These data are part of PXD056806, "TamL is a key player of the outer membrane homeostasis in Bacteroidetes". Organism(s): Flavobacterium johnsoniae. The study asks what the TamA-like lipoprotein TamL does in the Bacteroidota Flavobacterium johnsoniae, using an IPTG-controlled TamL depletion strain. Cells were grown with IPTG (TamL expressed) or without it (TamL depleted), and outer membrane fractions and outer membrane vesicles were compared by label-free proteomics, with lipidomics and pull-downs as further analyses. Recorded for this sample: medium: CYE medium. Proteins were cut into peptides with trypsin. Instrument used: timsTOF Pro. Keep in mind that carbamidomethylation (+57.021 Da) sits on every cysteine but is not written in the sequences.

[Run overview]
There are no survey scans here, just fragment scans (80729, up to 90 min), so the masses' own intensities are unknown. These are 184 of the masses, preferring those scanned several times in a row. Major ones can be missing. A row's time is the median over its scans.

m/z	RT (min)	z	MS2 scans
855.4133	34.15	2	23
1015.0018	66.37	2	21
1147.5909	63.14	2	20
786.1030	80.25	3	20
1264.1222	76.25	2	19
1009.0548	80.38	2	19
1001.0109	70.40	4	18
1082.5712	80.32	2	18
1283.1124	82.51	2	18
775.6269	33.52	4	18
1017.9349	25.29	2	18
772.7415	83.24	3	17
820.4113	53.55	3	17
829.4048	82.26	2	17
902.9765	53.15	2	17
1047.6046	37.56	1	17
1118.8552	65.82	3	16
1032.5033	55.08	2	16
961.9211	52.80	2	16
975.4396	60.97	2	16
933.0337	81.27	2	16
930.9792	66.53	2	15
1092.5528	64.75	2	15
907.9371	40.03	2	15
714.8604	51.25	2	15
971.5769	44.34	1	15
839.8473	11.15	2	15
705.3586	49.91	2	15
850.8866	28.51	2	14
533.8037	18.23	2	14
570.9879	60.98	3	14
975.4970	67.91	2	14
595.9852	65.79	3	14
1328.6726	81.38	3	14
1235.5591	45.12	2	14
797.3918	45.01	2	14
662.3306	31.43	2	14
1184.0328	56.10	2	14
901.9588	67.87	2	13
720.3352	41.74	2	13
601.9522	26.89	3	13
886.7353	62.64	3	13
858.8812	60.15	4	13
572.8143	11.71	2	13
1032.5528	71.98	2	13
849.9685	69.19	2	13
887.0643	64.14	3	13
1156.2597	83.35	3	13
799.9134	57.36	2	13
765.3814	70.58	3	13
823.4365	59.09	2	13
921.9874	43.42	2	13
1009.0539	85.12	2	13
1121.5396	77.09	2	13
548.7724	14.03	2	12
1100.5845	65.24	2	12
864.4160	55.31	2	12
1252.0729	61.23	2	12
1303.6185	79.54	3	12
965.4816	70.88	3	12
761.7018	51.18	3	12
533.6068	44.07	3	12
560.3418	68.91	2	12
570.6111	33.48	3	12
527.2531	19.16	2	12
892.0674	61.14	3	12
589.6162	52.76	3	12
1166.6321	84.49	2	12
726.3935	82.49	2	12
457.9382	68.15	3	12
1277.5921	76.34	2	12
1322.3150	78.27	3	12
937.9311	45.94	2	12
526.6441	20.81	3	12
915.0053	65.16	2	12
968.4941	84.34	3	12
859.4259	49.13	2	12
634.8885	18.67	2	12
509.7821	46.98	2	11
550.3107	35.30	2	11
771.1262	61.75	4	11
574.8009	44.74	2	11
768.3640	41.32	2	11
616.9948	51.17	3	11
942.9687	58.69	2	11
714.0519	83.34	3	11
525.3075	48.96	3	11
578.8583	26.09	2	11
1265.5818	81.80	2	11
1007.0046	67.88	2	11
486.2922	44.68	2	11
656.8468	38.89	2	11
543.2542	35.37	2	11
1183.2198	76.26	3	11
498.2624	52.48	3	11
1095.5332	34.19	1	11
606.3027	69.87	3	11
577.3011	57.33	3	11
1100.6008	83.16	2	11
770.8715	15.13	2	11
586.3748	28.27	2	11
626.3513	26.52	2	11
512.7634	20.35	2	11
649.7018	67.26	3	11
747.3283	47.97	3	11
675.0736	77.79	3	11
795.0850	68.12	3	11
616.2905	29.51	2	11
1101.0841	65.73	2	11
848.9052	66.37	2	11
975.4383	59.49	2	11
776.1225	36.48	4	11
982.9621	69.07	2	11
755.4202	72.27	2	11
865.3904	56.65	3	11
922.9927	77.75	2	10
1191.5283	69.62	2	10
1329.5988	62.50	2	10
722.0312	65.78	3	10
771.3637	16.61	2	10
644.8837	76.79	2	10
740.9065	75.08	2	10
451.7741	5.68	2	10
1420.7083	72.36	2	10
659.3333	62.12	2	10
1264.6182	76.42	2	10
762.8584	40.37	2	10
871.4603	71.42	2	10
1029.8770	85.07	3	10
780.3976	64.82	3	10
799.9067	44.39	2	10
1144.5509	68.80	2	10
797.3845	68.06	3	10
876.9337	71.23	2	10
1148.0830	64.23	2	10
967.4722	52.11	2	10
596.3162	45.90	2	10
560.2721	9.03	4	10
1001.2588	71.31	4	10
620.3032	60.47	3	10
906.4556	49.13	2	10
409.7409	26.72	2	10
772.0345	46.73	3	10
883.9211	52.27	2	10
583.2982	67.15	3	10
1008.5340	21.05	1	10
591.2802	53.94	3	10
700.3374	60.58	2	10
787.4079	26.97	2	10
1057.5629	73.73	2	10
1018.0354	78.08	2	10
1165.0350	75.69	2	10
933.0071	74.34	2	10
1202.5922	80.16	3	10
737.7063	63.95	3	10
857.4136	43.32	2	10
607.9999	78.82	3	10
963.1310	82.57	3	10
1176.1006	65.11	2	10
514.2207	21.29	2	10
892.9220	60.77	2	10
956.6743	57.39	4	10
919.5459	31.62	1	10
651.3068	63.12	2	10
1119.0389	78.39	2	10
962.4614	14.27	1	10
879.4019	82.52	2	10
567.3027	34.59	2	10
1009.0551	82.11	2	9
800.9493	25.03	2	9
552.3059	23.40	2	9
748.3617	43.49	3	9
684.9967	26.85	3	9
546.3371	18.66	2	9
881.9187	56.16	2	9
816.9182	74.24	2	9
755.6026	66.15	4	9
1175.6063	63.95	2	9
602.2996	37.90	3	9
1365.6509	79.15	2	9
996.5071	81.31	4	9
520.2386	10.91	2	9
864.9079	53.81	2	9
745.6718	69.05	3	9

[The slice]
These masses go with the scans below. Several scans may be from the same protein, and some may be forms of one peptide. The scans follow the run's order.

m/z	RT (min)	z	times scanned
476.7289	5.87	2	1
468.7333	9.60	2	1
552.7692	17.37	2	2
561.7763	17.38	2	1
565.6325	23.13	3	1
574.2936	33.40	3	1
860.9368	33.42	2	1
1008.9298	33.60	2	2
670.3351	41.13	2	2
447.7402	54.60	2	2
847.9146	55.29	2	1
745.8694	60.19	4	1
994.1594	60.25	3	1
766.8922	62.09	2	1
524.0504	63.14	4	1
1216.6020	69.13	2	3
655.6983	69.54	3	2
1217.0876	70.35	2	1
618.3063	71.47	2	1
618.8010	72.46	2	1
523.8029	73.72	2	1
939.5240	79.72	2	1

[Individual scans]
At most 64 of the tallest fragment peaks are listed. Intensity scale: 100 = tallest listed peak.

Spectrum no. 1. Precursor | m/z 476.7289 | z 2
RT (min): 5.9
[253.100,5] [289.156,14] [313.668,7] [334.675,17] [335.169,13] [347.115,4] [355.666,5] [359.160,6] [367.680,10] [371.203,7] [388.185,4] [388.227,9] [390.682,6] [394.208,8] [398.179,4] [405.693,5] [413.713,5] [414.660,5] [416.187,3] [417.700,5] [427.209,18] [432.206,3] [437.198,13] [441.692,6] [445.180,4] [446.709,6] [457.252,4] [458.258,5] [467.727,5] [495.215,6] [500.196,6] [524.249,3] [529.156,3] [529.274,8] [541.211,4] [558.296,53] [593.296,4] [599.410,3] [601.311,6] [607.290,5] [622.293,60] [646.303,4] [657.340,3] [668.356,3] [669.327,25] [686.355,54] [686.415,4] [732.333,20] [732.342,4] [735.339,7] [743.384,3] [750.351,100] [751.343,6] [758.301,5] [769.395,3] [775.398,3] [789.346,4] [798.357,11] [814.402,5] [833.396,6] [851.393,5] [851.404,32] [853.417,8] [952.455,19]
Rank 1: TTQM[Oxidation]SVNR
How sure: very strong
Protein: TonB-dependent receptor, plug (Fjoh_0150, A5FNN2)
Peak identities:
- 388.227: y_3+
- 622.293: y_5+
- 750.351: y_6+
- 851.404: y_7+
- 371.203: y_3-NH3+
- 457.252: y_4-H2O+
- 558.296: y_5-CH4SO+
- 686.355: y_6-CH4SO+
- 732.342: y_6-H2O+
- 833.396: y_7-H2O+
- 417.700: y_7-NH3++
- 467.727: prec-H2O++
- 952.455: prec+

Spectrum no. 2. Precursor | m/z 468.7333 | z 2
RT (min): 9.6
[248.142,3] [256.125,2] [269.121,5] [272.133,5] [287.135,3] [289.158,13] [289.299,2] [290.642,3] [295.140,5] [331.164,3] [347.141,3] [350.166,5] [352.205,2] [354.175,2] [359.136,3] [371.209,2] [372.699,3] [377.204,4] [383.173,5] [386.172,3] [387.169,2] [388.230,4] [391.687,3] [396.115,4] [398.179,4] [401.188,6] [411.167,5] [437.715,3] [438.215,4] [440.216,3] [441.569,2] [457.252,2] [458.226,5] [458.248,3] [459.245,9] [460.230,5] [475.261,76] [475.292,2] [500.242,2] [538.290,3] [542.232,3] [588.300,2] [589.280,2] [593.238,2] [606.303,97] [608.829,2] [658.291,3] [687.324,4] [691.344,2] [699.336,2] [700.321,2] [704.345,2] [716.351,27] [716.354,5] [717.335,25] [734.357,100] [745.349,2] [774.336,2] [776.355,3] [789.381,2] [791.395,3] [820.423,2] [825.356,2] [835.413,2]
Against scan 1, this peptide measures about 15.99 Da lighter. Shared peaks include that scan's y_3+. Moved by the same mass: that scan's y_5+ to 606.303, y_6+ to 734.357, y_7+ to 835.413.
Rank 1: TTQMSVNR
How sure: very strong
Protein: TonB-dependent receptor, plug (Fjoh_0150, A5FNN2)
Peak identities:
- 289.158: y_2+
- 388.230: y_3+
- 475.261: y_4+
- 606.303: y_5+
- 734.357: y_6+
- 835.413: y_7+
- 331.164: b_3+
- 272.133: y_2-NH3+
- 371.209: y_3-NH3+
- 457.252: y_4-H2O+
- 588.300: y_5-H2O+
- 589.280: y_5-NH3+
- 295.140: y_5-NH3++
- 716.351: y_6-H2O+
- 717.335: y_6-NH3+

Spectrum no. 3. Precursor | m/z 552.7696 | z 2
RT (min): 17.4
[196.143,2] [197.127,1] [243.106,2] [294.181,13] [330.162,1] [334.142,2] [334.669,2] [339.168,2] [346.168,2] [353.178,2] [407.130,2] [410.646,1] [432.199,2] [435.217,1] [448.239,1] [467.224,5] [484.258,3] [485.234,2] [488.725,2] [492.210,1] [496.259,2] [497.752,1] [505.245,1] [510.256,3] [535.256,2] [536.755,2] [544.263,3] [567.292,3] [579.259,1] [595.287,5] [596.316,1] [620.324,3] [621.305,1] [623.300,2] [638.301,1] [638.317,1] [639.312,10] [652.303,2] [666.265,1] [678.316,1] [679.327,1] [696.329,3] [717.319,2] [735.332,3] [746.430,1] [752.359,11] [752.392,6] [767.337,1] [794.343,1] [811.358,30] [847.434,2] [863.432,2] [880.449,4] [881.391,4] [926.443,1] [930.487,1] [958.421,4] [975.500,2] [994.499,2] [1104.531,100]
Rank 1: not identified

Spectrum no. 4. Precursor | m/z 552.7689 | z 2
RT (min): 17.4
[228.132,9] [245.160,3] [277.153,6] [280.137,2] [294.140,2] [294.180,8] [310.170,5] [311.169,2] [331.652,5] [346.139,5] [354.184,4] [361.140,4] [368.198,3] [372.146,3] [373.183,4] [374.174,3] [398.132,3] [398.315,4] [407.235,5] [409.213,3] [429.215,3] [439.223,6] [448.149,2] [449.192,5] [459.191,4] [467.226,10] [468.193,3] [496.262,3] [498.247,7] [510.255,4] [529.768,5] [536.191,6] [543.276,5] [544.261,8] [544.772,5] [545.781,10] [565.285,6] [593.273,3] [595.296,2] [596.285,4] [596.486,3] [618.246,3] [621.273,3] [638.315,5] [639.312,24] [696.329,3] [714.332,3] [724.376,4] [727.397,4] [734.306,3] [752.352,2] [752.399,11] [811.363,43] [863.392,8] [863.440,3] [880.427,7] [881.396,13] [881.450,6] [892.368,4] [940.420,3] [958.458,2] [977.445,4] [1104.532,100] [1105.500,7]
Rank 1: unidentified

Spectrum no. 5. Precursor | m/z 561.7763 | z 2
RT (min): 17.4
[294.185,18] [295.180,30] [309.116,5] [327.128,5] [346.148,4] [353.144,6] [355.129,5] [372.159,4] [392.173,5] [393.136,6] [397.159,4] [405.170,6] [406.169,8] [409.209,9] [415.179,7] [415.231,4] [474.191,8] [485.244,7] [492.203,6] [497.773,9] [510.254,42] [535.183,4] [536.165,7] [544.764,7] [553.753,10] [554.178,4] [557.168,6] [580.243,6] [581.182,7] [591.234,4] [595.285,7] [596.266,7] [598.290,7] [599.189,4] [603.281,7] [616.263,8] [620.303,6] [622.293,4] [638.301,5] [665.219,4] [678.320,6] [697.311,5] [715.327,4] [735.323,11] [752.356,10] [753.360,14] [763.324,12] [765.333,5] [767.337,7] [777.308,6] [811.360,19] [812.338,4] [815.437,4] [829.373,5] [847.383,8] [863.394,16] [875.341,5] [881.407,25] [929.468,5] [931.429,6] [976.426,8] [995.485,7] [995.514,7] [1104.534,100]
Rank 1: QIENQTDFK
How sure: very strong
Protein: TonB-dependent receptor, plug (Fjoh_0150, A5FNN2)
Peak identities:
- 294.185: y_2+
- 409.209: y_3+
- 510.254: y_4+
- 752.356: y_6+
- 881.407: y_7+
- 485.244: b_4+
- 829.373: b_7+
- 976.426: b_8+
- 620.303: y_5-H2O+
- 735.323: y_6-NH3+
- 863.394: y_7-H2O+
- 595.285: b_5-H2O+
- 596.266: b_5-NH3+
- 697.311: b_6-NH3+
- 811.360: b_7-H2O+
- 812.338: b_7-NH3+

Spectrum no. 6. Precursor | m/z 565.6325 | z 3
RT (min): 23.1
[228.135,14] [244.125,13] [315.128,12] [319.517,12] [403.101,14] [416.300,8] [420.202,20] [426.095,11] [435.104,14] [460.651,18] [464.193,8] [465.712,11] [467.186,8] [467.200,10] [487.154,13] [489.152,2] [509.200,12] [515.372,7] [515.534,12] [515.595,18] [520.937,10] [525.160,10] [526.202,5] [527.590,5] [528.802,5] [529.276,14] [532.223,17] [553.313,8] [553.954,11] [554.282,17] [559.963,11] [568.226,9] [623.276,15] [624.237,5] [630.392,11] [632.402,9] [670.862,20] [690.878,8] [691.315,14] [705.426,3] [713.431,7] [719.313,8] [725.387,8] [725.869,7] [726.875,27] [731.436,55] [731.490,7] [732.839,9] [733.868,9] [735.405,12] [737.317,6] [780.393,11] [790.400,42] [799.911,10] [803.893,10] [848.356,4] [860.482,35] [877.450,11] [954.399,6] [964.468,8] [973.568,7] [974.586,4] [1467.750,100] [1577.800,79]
Rank 1: VQEGGHNIETDVIKR
How sure: very strong
Protein: Uncharacterized protein (Fjoh_3640, A5FDS1)
Peak identities:
- 416.300: y_3+
- 515.372: y_4+
- 630.392: y_5+
- 731.436: y_6+
- 860.482: y_7+
- 973.568: y_8+
- 1467.750: y_13+
- 228.135: b_2+
- 964.468: b_9+
- 713.431: y_6-H2O+
- 725.387: y_13-H2O++
- 725.869: y_13-NH3++
- 1577.800: y_14-H2O+
- 559.963: prec-NH3+++
- 315.128: int. QEG

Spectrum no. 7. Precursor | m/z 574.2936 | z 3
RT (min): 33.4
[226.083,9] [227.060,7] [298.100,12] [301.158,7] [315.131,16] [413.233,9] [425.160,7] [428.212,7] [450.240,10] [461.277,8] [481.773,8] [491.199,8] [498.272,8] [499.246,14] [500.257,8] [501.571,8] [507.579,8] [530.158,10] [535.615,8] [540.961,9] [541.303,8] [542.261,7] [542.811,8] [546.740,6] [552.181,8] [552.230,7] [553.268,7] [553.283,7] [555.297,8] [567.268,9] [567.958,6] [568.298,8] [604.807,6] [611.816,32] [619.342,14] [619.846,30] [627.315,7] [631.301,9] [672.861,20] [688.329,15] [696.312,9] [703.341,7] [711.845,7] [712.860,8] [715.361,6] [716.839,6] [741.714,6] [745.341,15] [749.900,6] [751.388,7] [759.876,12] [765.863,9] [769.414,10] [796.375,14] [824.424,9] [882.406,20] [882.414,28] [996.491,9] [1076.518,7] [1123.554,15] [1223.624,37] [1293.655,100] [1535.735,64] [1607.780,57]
Rank 1: IANEAVQIHGGYGYTK
How sure: very strong
Protein: Cyclohex-1-ene-1-carbonyl-CoA dehydrogenase (SAMN05444388_11358, A0A1M5U932)
Peak identities:
- 631.301: y_5+
- 688.329: y_6+
- 745.341: y_7+
- 882.414: y_8+
- 1123.554: y_10+
- 611.816: y_11++
- 1293.655: y_12+
- 711.845: y_13++
- 1607.780: y_15+
- 428.212: b_4+
- 499.246: b_5+
- 627.315: b_12++
- 450.240: y_4-H2O+
- 553.268: y_10-H2O++
- 703.341: y_13-NH3++
- 759.876: y_14-H2O++
- 568.298: prec-H2O+++
- 315.131: int. ANE

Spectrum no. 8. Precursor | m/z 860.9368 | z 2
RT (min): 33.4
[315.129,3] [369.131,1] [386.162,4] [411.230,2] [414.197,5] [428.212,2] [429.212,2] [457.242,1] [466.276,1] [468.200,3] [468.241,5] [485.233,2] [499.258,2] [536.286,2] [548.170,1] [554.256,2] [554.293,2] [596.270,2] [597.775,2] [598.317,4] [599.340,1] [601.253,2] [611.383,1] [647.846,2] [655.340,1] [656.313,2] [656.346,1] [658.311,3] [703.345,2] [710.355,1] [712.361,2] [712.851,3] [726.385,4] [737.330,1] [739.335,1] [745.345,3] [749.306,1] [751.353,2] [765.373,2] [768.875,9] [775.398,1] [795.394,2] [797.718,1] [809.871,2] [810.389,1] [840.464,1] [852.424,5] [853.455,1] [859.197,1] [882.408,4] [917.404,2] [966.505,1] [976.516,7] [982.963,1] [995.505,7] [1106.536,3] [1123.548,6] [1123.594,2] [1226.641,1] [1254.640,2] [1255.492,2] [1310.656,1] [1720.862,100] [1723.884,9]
The same neutral mass as scan 7, at another charge and at about the same time. The peaks in common include scan 7's b_4+, b_5+, y_7+, y_8+ and y_10+.
Rank 1: IANEAVQIHGGYGYTK
How sure: very strong
Protein: Cyclohex-1-ene-1-carbonyl-CoA dehydrogenase (SAMN05444388_11358, A0A1M5U932)
Peak identities:
- 411.230: y_3+
- 468.241: y_4+
- 745.345: y_7+
- 882.408: y_8+
- 995.505: y_9+
- 1123.548: y_10+
- 768.875: y_14++
- 428.212: b_4+
- 499.258: b_5+
- 598.317: b_6+
- 726.385: b_7+
- 976.516: b_9+
- 1310.656: b_13+
- 1106.536: y_10-NH3+
- 703.345: y_13-NH3++
- 795.394: y_15-H2O++
- 852.424: prec-NH3++
- 1720.862: prec+
- 315.129: int. ANE
- 414.197: int. NEAV

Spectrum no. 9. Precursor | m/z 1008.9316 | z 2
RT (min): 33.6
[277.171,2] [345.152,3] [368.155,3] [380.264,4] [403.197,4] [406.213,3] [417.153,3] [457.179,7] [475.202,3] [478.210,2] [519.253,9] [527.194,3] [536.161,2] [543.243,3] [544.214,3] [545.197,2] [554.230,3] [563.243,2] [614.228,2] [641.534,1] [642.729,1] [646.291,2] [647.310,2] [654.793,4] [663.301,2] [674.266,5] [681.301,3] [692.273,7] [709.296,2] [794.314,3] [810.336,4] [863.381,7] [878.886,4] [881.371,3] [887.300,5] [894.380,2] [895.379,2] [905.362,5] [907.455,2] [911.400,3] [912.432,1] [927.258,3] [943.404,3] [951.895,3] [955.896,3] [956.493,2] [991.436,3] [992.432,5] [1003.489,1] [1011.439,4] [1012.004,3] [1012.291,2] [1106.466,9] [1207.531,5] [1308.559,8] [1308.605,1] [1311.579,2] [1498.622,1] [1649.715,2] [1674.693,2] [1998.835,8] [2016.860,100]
Rank 1: NAASMSFTTNEDTGANETR
How sure: very strong
Protein: TonB-dependent receptor, plug (Fjoh_0150, A5FNN2)
Peak identities:
- 519.253: y_4+
- 647.310: y_6+
- 863.381: y_8+
- 992.432: y_9+
- 1106.466: y_10+
- 1207.531: y_11+
- 1308.559: y_12+
- 654.793: y_12++
- 951.895: y_18++
- 475.202: b_5+
- 709.296: b_7+
- 810.336: b_8+
- 911.400: b_9+
- 1498.622: b_15+
- 943.404: y_18-NH3++
- 457.179: b_5-H2O+
- 544.214: b_6-H2O+
- 545.197: b_6-NH3+
- 692.273: b_7-NH3+
- 894.380: b_9-NH3+
- 681.301: a_7+
- 2016.860: prec+
- 895.379: b_9-NH3+ 13C

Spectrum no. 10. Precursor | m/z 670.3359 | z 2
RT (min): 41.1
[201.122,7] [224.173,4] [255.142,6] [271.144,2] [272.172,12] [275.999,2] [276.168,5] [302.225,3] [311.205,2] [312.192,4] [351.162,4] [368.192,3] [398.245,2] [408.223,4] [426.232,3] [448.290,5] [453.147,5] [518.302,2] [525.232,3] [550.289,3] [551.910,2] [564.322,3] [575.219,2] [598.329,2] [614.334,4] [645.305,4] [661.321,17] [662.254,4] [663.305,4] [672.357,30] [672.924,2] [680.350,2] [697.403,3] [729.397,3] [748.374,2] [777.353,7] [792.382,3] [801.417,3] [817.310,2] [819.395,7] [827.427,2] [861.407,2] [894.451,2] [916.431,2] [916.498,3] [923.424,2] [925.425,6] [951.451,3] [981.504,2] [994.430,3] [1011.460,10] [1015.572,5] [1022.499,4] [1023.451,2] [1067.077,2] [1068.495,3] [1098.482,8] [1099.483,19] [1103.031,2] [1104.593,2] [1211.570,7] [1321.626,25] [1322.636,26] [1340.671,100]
Rank 1: KISSFDNFEPR
How sure: very strong
Protein: TonB-dependent receptor, plug (Fjoh_0150, A5FNN2)
Peak identities:
- 272.172: y_2+
- 777.353: y_6+
- 1011.460: y_8+
- 1098.482: y_9+
- 1211.570: y_10+
- 792.382: b_7+
- 1068.495: b_9+
- 255.142: y_2-NH3+
- 645.305: y_5-NH3+
- 994.430: y_8-NH3+
- 224.173: b_2-H2O+
- 311.205: b_3-H2O+
- 312.192: b_3-NH3+
- 398.245: b_4-H2O+
- 661.321: prec-H2O++

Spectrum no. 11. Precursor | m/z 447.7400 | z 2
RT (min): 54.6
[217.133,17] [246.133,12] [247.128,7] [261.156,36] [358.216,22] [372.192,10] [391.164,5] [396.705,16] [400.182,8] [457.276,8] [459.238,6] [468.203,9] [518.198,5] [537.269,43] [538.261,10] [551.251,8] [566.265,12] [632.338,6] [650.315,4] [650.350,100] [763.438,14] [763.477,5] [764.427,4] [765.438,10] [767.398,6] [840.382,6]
Rank 1: MLLFEGGK
How sure: very strong
Protein: Succinylglutamate desuccinylase/aspartoacylase (Fjoh_0725, A5FM02)
Peak identities:
- 261.156: y_3+
- 537.269: y_5+
- 650.350: y_6+
- 763.438: y_7+
- 358.216: b_3+
- 372.192: y_4-H2O+
- 632.338: y_6-H2O+
- 391.164: int. FEGG

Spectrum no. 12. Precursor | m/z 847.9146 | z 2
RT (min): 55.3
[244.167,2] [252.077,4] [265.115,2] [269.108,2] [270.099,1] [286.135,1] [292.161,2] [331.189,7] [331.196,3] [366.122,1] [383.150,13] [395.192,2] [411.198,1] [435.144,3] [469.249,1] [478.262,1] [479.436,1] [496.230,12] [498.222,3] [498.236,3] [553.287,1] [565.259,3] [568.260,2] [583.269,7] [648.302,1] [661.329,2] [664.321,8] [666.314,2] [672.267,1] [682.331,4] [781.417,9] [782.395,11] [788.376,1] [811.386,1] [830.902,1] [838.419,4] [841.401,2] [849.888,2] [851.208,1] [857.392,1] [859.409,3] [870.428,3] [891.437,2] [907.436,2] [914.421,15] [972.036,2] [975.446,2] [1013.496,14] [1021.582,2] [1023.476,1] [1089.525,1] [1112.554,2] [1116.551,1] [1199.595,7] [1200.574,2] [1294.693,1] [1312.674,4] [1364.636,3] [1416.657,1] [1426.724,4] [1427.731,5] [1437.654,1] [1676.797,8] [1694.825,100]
Rank 1: MHNLSVVGSYEFSPK
How sure: very strong
Protein: TonB-dependent receptor, plug (Fjoh_0150, A5FNN2)
Peak identities:
- 244.167: y_2+
- 331.196: y_3+
- 478.262: y_4+
- 857.392: y_7+
- 914.421: y_8+
- 1013.496: y_9+
- 1112.554: y_10+
- 1199.595: y_11+
- 1312.674: y_12+
- 1426.724: y_13+
- 782.395: y_14++
- 269.108: b_2+
- 383.150: b_3+
- 496.230: b_4+
- 583.269: b_5+
- 682.331: b_6+
- 781.417: b_7+
- 838.419: b_8+
- 1364.636: b_12+
- 498.236: y_9-H2O++
- 1294.693: y_12-H2O+
- 366.122: b_3-NH3+
- 565.259: b_5-H2O+
- 664.321: b_6-H2O+
- 411.198: b_8-NH3++
- 907.436: b_9-H2O+
- 1694.825: prec+
- 1427.731: y_13+ 13C

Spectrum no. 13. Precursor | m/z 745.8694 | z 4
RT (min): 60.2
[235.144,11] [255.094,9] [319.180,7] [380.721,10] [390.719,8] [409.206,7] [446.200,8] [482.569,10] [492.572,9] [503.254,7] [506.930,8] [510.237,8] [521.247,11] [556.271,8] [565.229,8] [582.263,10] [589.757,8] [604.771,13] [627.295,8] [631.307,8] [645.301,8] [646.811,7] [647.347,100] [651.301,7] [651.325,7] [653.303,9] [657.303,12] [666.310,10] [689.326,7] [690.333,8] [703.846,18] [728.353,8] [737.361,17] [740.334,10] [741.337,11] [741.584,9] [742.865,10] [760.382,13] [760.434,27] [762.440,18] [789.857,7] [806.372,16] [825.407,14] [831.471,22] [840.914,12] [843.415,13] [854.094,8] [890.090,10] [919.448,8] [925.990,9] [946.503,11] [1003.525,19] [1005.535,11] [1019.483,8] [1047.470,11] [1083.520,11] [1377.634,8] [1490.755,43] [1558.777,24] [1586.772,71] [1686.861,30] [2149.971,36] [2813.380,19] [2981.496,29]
Rank 1: APHDGYVINANHSPIVYEGDAIYHISK
How sure: strong
Protein: Succinylglutamate desuccinylase/aspartoacylase (Fjoh_0725, A5FM02)
Peak identities:
- 647.347: y_5+
- 760.434: y_6+
- 380.721: y_6++
- 831.471: y_7+
- 946.503: y_8+
- 1003.525: y_9+
- 854.094: y_23+++
- 703.846: y_25++++
- 740.334: b_7+
- 645.301: b_12++
- 737.361: b_14++
- 1586.772: b_15+
- 843.415: b_16++
- 2149.971: b_20+
- 689.326: y_12-NH3++
- 1490.755: y_13-NH3+
- 728.353: b_14-H2O++
- 1558.777: a_15+

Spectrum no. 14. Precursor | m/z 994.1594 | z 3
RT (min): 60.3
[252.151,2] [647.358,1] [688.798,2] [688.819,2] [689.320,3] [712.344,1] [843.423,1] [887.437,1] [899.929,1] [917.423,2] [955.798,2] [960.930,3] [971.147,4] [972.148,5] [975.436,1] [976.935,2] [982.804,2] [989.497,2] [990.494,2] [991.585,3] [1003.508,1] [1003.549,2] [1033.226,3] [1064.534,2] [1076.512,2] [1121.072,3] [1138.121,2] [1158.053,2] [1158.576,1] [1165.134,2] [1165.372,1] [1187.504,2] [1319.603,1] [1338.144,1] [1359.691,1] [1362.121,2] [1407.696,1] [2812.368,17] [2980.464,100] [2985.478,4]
The same neutral mass as scan 13, at another charge and at about the same time. The peaks in common include scan 13's b_16++, y_5+ and y_9+.
Rank 1: APHDGYVINANHSPIVYEGDAIYHISK
How sure: strong
Protein: Succinylglutamate desuccinylase/aspartoacylase (Fjoh_0725, A5FM02)
Peak identities:
- 647.358: y_5+
- 1003.508: y_9+
- 1064.534: y_19++
- 1121.072: y_20++
- 1338.144: y_24++
- 2812.368: y_25+
- 688.819: b_13++
- 843.423: b_16++
- 1158.576: b_22-H2O++
- 2980.464: prec+

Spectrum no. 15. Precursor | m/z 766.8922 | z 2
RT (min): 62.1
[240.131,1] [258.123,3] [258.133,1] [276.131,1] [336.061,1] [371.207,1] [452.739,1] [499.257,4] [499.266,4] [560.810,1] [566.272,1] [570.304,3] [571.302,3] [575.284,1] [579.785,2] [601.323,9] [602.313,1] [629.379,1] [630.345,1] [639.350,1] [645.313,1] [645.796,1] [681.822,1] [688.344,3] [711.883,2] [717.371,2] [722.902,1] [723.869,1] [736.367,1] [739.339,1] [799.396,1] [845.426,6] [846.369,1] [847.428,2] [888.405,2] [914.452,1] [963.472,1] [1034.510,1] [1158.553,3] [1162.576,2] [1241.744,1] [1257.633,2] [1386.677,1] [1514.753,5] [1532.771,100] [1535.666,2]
Rank 1: unknown

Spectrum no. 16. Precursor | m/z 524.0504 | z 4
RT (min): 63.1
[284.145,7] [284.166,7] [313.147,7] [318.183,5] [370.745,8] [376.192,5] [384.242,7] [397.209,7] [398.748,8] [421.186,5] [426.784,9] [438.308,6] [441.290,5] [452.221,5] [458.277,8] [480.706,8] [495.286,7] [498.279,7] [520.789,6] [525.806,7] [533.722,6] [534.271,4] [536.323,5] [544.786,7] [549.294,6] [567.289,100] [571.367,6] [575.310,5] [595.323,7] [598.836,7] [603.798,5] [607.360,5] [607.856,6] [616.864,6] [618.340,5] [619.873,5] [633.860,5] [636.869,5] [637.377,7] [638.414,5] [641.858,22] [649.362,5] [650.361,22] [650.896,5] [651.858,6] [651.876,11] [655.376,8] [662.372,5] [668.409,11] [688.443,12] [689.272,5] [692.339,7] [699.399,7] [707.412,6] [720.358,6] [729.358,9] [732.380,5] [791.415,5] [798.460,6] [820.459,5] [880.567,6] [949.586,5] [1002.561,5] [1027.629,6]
Rank 1: KNSKPLVIFGESILPGEHK
How sure: very strong
Protein: Succinylglutamate desuccinylase/aspartoacylase (Fjoh_0725, A5FM02)
Peak identities:
- 284.166: y_2+
- 567.289: y_5+
- 284.145: y_5++
- 458.277: b_4+
- 668.409: b_6+
- 384.242: b_7++
- 880.567: b_8+
- 1027.629: b_9+
- 607.360: b_11++
- 707.412: b_13++
- 452.221: y_4-H2O+
- 662.372: y_6-H2O+
- 313.147: b_3-NH3+
- 598.836: b_11-NH3++
- 641.858: b_12-H2O++
- 318.183: int. IFG
- 397.209: int. LPGE
- 421.186: int. PGEH
- 438.308: int. KPLV

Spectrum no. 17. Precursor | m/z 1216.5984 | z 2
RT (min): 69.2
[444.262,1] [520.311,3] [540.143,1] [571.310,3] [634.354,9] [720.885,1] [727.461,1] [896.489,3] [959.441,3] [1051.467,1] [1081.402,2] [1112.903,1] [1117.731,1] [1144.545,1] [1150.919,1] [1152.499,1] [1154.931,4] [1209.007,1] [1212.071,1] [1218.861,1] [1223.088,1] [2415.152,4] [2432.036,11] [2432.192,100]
Rank 1: LGSEAISTYENGQSVVYNPLYK
How sure: weak
Protein: TonB-dependent receptor, plug (Fjoh_0150, A5FNN2), if the peptide is right
Peak identities:
- 520.311: y_4+
- 634.354: y_5+
- 896.489: y_7+
- 571.310: b_6+
- 2432.192: prec+

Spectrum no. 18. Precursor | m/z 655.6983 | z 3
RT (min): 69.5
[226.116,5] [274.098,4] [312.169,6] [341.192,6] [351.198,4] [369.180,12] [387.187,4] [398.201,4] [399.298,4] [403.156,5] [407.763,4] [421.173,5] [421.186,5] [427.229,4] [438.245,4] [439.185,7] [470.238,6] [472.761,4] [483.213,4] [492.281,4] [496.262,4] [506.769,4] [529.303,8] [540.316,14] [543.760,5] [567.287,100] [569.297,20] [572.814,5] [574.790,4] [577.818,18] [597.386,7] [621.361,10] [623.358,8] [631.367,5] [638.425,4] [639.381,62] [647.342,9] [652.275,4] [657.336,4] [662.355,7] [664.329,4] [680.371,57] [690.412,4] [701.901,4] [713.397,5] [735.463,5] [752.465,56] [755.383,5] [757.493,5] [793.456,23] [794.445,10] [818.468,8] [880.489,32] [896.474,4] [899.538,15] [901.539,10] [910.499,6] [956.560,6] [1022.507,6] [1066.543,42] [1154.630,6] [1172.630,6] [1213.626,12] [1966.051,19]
Compared with scan 16, the neutral mass is about 128.10 Da lighter. The peaks in common include scan 16's y_5+. Shifted by that mass: that scan's b_6+ to 540.316 (b_5+ here), b_8+ to 752.465 (b_7+ here), b_9+ to 899.538 (b_8+ here).
Rank 1: NSKPLVIFGESILPGEHK
How sure: very strong
Protein: Succinylglutamate desuccinylase/aspartoacylase (Fjoh_0725, A5FM02)
Peak identities:
- 470.238: y_4+
- 567.287: y_5+
- 680.371: y_6+
- 793.456: y_7+
- 880.489: y_8+
- 1066.543: y_10+
- 1213.626: y_11+
- 713.397: y_13++
- 818.468: y_15++
- 427.229: b_4+
- 540.316: b_5+
- 639.381: b_6+
- 752.465: b_7+
- 899.538: b_8+
- 956.560: b_9+
- 1172.630: b_11+
- 662.355: y_6-H2O+
- 496.262: y_9-H2O++
- 312.169: b_3-H2O+
- 621.361: b_6-H2O+
- 1154.630: b_11-H2O+
- 577.818: b_11-H2O++
- 387.187: int. GESI
- 421.173: int. FGES
- 421.186: int. PGEH

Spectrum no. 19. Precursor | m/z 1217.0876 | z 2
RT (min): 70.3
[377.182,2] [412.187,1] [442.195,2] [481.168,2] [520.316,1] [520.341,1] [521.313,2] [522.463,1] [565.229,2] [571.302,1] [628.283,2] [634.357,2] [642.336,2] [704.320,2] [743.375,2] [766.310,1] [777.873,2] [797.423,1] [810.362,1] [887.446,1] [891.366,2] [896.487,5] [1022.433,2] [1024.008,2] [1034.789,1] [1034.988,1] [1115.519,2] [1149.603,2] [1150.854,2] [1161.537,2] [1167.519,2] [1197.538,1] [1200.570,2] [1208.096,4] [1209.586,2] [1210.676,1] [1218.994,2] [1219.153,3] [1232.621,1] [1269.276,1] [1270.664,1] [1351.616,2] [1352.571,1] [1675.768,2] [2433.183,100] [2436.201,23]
Rank 1: LGSEAISTYEN[Deamidated]GQSVVYNPLYK
How sure: moderate
Not ruled out: LGSEAISTYENGQ[Deamidated]SVVYNPLYK (very weak)
The site of the modification is ambiguous.
Protein: TonB-dependent receptor, plug (Fjoh_0150, A5FNN2), if the peptide is right
Peak identities for the first candidate:
- 520.316: y_4+
- 634.357: y_5+
- 797.423: y_6+
- 896.487: y_7+
- 1024.008: y_18++
- 1351.616: b_13+
- 1208.096: prec-H2O++
- 2433.183: prec+

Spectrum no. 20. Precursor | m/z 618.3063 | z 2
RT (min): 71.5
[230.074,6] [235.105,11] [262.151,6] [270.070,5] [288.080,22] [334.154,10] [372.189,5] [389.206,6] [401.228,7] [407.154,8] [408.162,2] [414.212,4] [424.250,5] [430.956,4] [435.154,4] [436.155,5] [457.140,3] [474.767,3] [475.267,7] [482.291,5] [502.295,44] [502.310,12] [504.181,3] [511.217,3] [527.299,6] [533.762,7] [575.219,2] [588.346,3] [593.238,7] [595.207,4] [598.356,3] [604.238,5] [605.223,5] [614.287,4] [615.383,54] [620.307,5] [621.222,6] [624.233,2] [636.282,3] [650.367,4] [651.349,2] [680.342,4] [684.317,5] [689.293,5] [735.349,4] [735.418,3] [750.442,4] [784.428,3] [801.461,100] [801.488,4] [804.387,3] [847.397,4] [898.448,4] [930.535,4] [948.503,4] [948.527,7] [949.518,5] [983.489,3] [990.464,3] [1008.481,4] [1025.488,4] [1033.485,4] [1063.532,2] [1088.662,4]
Rank 1: DGDFWIINGAK
How sure: very strong
Protein: Cyclohex-1-ene-1-carbonyl-CoA dehydrogenase (SAMN05444388_11358, A0A1M5U932)
Peak identities:
- 502.295: y_5+
- 615.383: y_6+
- 801.461: y_7+
- 401.228: y_7++
- 948.527: y_8+
- 474.767: y_8++
- 288.080: b_3+
- 435.154: b_4+
- 621.222: b_5+
- 847.397: b_7+
- 372.189: y_4-NH3+
- 598.356: y_6-NH3+
- 784.428: y_7-NH3+
- 270.070: b_3-H2O+
- 407.154: a_4+
- 334.154: int. FW
- 527.299: int. WIIN

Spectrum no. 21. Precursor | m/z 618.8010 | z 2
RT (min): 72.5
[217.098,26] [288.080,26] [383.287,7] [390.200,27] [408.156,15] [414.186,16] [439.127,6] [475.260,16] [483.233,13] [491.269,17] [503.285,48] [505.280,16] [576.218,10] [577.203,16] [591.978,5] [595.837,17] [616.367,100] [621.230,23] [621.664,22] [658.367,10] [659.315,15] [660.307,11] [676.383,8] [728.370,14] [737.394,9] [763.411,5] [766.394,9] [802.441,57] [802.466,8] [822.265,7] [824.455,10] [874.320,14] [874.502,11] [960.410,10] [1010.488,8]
Relative to scan 20, this peptide measures about 0.99 Da heavier. Shared peaks include that scan's b_3+ and b_5+. Shifted by that mass, divided by the ion's charge: that scan's y_5+ to 503.285, y_6+ to 616.367, y_7+ to 802.441, y_8++ to 475.260.
Rank 1: DGDFWIIN[Deamidated]GAK
How sure: strong
Protein: Cyclohex-1-ene-1-carbonyl-CoA dehydrogenase (SAMN05444388_11358, A0A1M5U932)
Peak identities:
- 390.200: y_4+
- 503.285: y_5+
- 616.367: y_6+
- 802.441: y_7+
- 475.260: y_8++
- 288.080: b_3+
- 621.230: b_5+

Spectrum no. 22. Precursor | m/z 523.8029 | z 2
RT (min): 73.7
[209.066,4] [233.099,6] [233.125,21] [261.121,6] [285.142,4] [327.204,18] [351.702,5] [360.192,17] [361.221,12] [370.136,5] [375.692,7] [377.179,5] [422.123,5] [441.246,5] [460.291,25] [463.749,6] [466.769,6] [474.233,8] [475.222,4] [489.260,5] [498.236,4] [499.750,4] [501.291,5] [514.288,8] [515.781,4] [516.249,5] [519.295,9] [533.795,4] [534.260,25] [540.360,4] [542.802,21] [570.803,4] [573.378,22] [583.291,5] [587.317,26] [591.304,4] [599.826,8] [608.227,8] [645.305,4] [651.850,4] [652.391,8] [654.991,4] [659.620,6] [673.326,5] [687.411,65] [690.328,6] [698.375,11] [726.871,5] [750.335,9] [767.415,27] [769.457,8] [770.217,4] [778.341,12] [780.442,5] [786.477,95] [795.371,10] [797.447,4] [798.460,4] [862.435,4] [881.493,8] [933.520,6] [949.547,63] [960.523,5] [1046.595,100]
Rank 1: PYVNLVVSR
How sure: very strong
Protein: Lipoprotein (SAMN05444388_11834, A0A1M5VLB3)
Peak identities:
- 361.221: y_3+
- 460.291: y_4+
- 573.378: y_5+
- 687.411: y_6+
- 786.477: y_7+
- 949.547: y_8+
- 261.121: b_2+
- 360.192: b_3+
- 474.233: b_4+
- 587.317: b_5+
- 769.457: y_7-NH3+
- 466.769: y_8-NH3++
- 233.125: a_2+
- 1046.595: prec+
- 327.204: int. VNL
- 377.179: int. YVN

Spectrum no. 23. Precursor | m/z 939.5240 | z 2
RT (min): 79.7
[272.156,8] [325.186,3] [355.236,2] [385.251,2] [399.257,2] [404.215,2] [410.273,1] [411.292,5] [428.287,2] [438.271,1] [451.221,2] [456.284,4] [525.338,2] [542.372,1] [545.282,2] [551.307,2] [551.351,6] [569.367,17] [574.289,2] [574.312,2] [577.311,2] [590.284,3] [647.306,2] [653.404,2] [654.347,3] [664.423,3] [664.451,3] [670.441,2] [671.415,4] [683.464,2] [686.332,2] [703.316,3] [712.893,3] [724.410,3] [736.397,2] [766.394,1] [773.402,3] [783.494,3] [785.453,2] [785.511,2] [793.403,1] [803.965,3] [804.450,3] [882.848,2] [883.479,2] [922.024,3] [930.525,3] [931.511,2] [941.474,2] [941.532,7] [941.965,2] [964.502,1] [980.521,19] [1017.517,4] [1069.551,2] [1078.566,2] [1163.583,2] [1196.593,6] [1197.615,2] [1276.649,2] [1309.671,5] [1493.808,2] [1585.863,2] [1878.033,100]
Rank 1: GTILAIITDPFGKFEQK
How sure: very strong
Protein: Succinylglutamate desuccinylase/aspartoacylase (Fjoh_0725, A5FM02)
Peak identities:
- 404.215: y_3+
- 736.397: y_6+
- 883.479: y_7+
- 980.521: y_8+
- 1196.593: y_10+
- 1309.671: y_11+
- 1493.808: y_13+
- 272.156: b_3+
- 385.251: b_4+
- 456.284: b_5+
- 569.367: b_6+
- 783.494: b_8+
- 590.284: y_10-NH3++
- 438.271: b_5-H2O+
- 551.351: b_6-H2O+
- 664.451: b_7-H2O+
- 1585.863: b_15-H2O+
- 428.287: a_5+
- 930.525: prec-H2O++
- 1878.033: prec+
- 577.311: int. PFGKF

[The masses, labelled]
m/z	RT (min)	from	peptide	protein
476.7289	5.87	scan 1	TTQM[Oxidation]SVNR	TonB-dependent receptor, plug (A5FNN2)
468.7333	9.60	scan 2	TTQMSVNR	TonB-dependent receptor, plug (A5FNN2)
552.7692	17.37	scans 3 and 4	not assigned	-
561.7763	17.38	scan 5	QIENQTDFK	TonB-dependent receptor, plug (A5FNN2)
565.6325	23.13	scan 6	VQEGGHNIETDVIKR	Uncharacterized protein (A5FDS1)
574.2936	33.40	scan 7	IANEAVQIHGGYGYTK	Cyclohex-1-ene-1-carbonyl-CoA dehydrogenase (A0A1M5U932)
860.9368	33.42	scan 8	IANEAVQIHGGYGYTK	Cyclohex-1-ene-1-carbonyl-CoA dehydrogenase (A0A1M5U932)
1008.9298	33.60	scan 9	NAASMSFTTNEDTGANETR	TonB-dependent receptor, plug (A5FNN2)
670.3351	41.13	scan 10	KISSFDNFEPR	TonB-dependent receptor, plug (A5FNN2)
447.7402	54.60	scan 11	MLLFEGGK	Succinylglutamate desuccinylase/aspartoacylase (A5FM02)
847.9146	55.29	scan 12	MHNLSVVGSYEFSPK	TonB-dependent receptor, plug (A5FNN2)
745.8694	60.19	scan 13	APHDGYVINANHSPIVYEGDAIYHISK	Succinylglutamate desuccinylase/aspartoacylase (A5FM02)
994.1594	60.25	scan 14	APHDGYVINANHSPIVYEGDAIYHISK	Succinylglutamate desuccinylase/aspartoacylase (A5FM02)
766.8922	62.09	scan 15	not assigned	-
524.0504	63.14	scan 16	KNSKPLVIFGESILPGEHK	Succinylglutamate desuccinylase/aspartoacylase (A5FM02)
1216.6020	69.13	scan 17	LGSEAISTYENGQSVVYNPLYK (uncertain)	TonB-dependent receptor, plug (A5FNN2), if the peptide is right
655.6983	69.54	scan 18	NSKPLVIFGESILPGEHK	Succinylglutamate desuccinylase/aspartoacylase (A5FM02)
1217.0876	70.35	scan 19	LGSEAISTYEN[Deamidated]GQSVVYNPLYK (uncertain)	TonB-dependent receptor, plug (A5FNN2), if the peptide is right
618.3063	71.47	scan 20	DGDFWIINGAK	Cyclohex-1-ene-1-carbonyl-CoA dehydrogenase (A0A1M5U932)
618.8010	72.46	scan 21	DGDFWIIN[Deamidated]GAK	Cyclohex-1-ene-1-carbonyl-CoA dehydrogenase (A0A1M5U932)
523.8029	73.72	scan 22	PYVNLVVSR	Lipoprotein (A0A1M5VLB3)
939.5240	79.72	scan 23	GTILAIITDPFGKFEQK	Succinylglutamate desuccinylase/aspartoacylase (A5FM02)

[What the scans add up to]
- Scans 1, 2, 5, 9, 10 and 12: 5 peptides of TonB-dependent receptor, plug (Fjoh_0150, A5FNN2). These scans cover residues 37-45, 203-210, 576-586, 745-759 and 837-855 of its 872 residues. Scans 17 and 19 may belong here too.
- Scans 7, 8, 20 and 21: 2 peptides of Cyclohex-1-ene-1-carbonyl-CoA dehydrogenase (SAMN05444388_11358, A0A1M5U932). These scans cover residues 144-154 and 330-345 of its 380 residues.
- Scans 11, 13, 14, 16, 18 and 23: 5 peptides of Succinylglutamate desuccinylase/aspartoacylase (Fjoh_0725, A5FM02). These scans cover residues 2-20, 197-204, 273-289 and 292-318 of its 326 residues.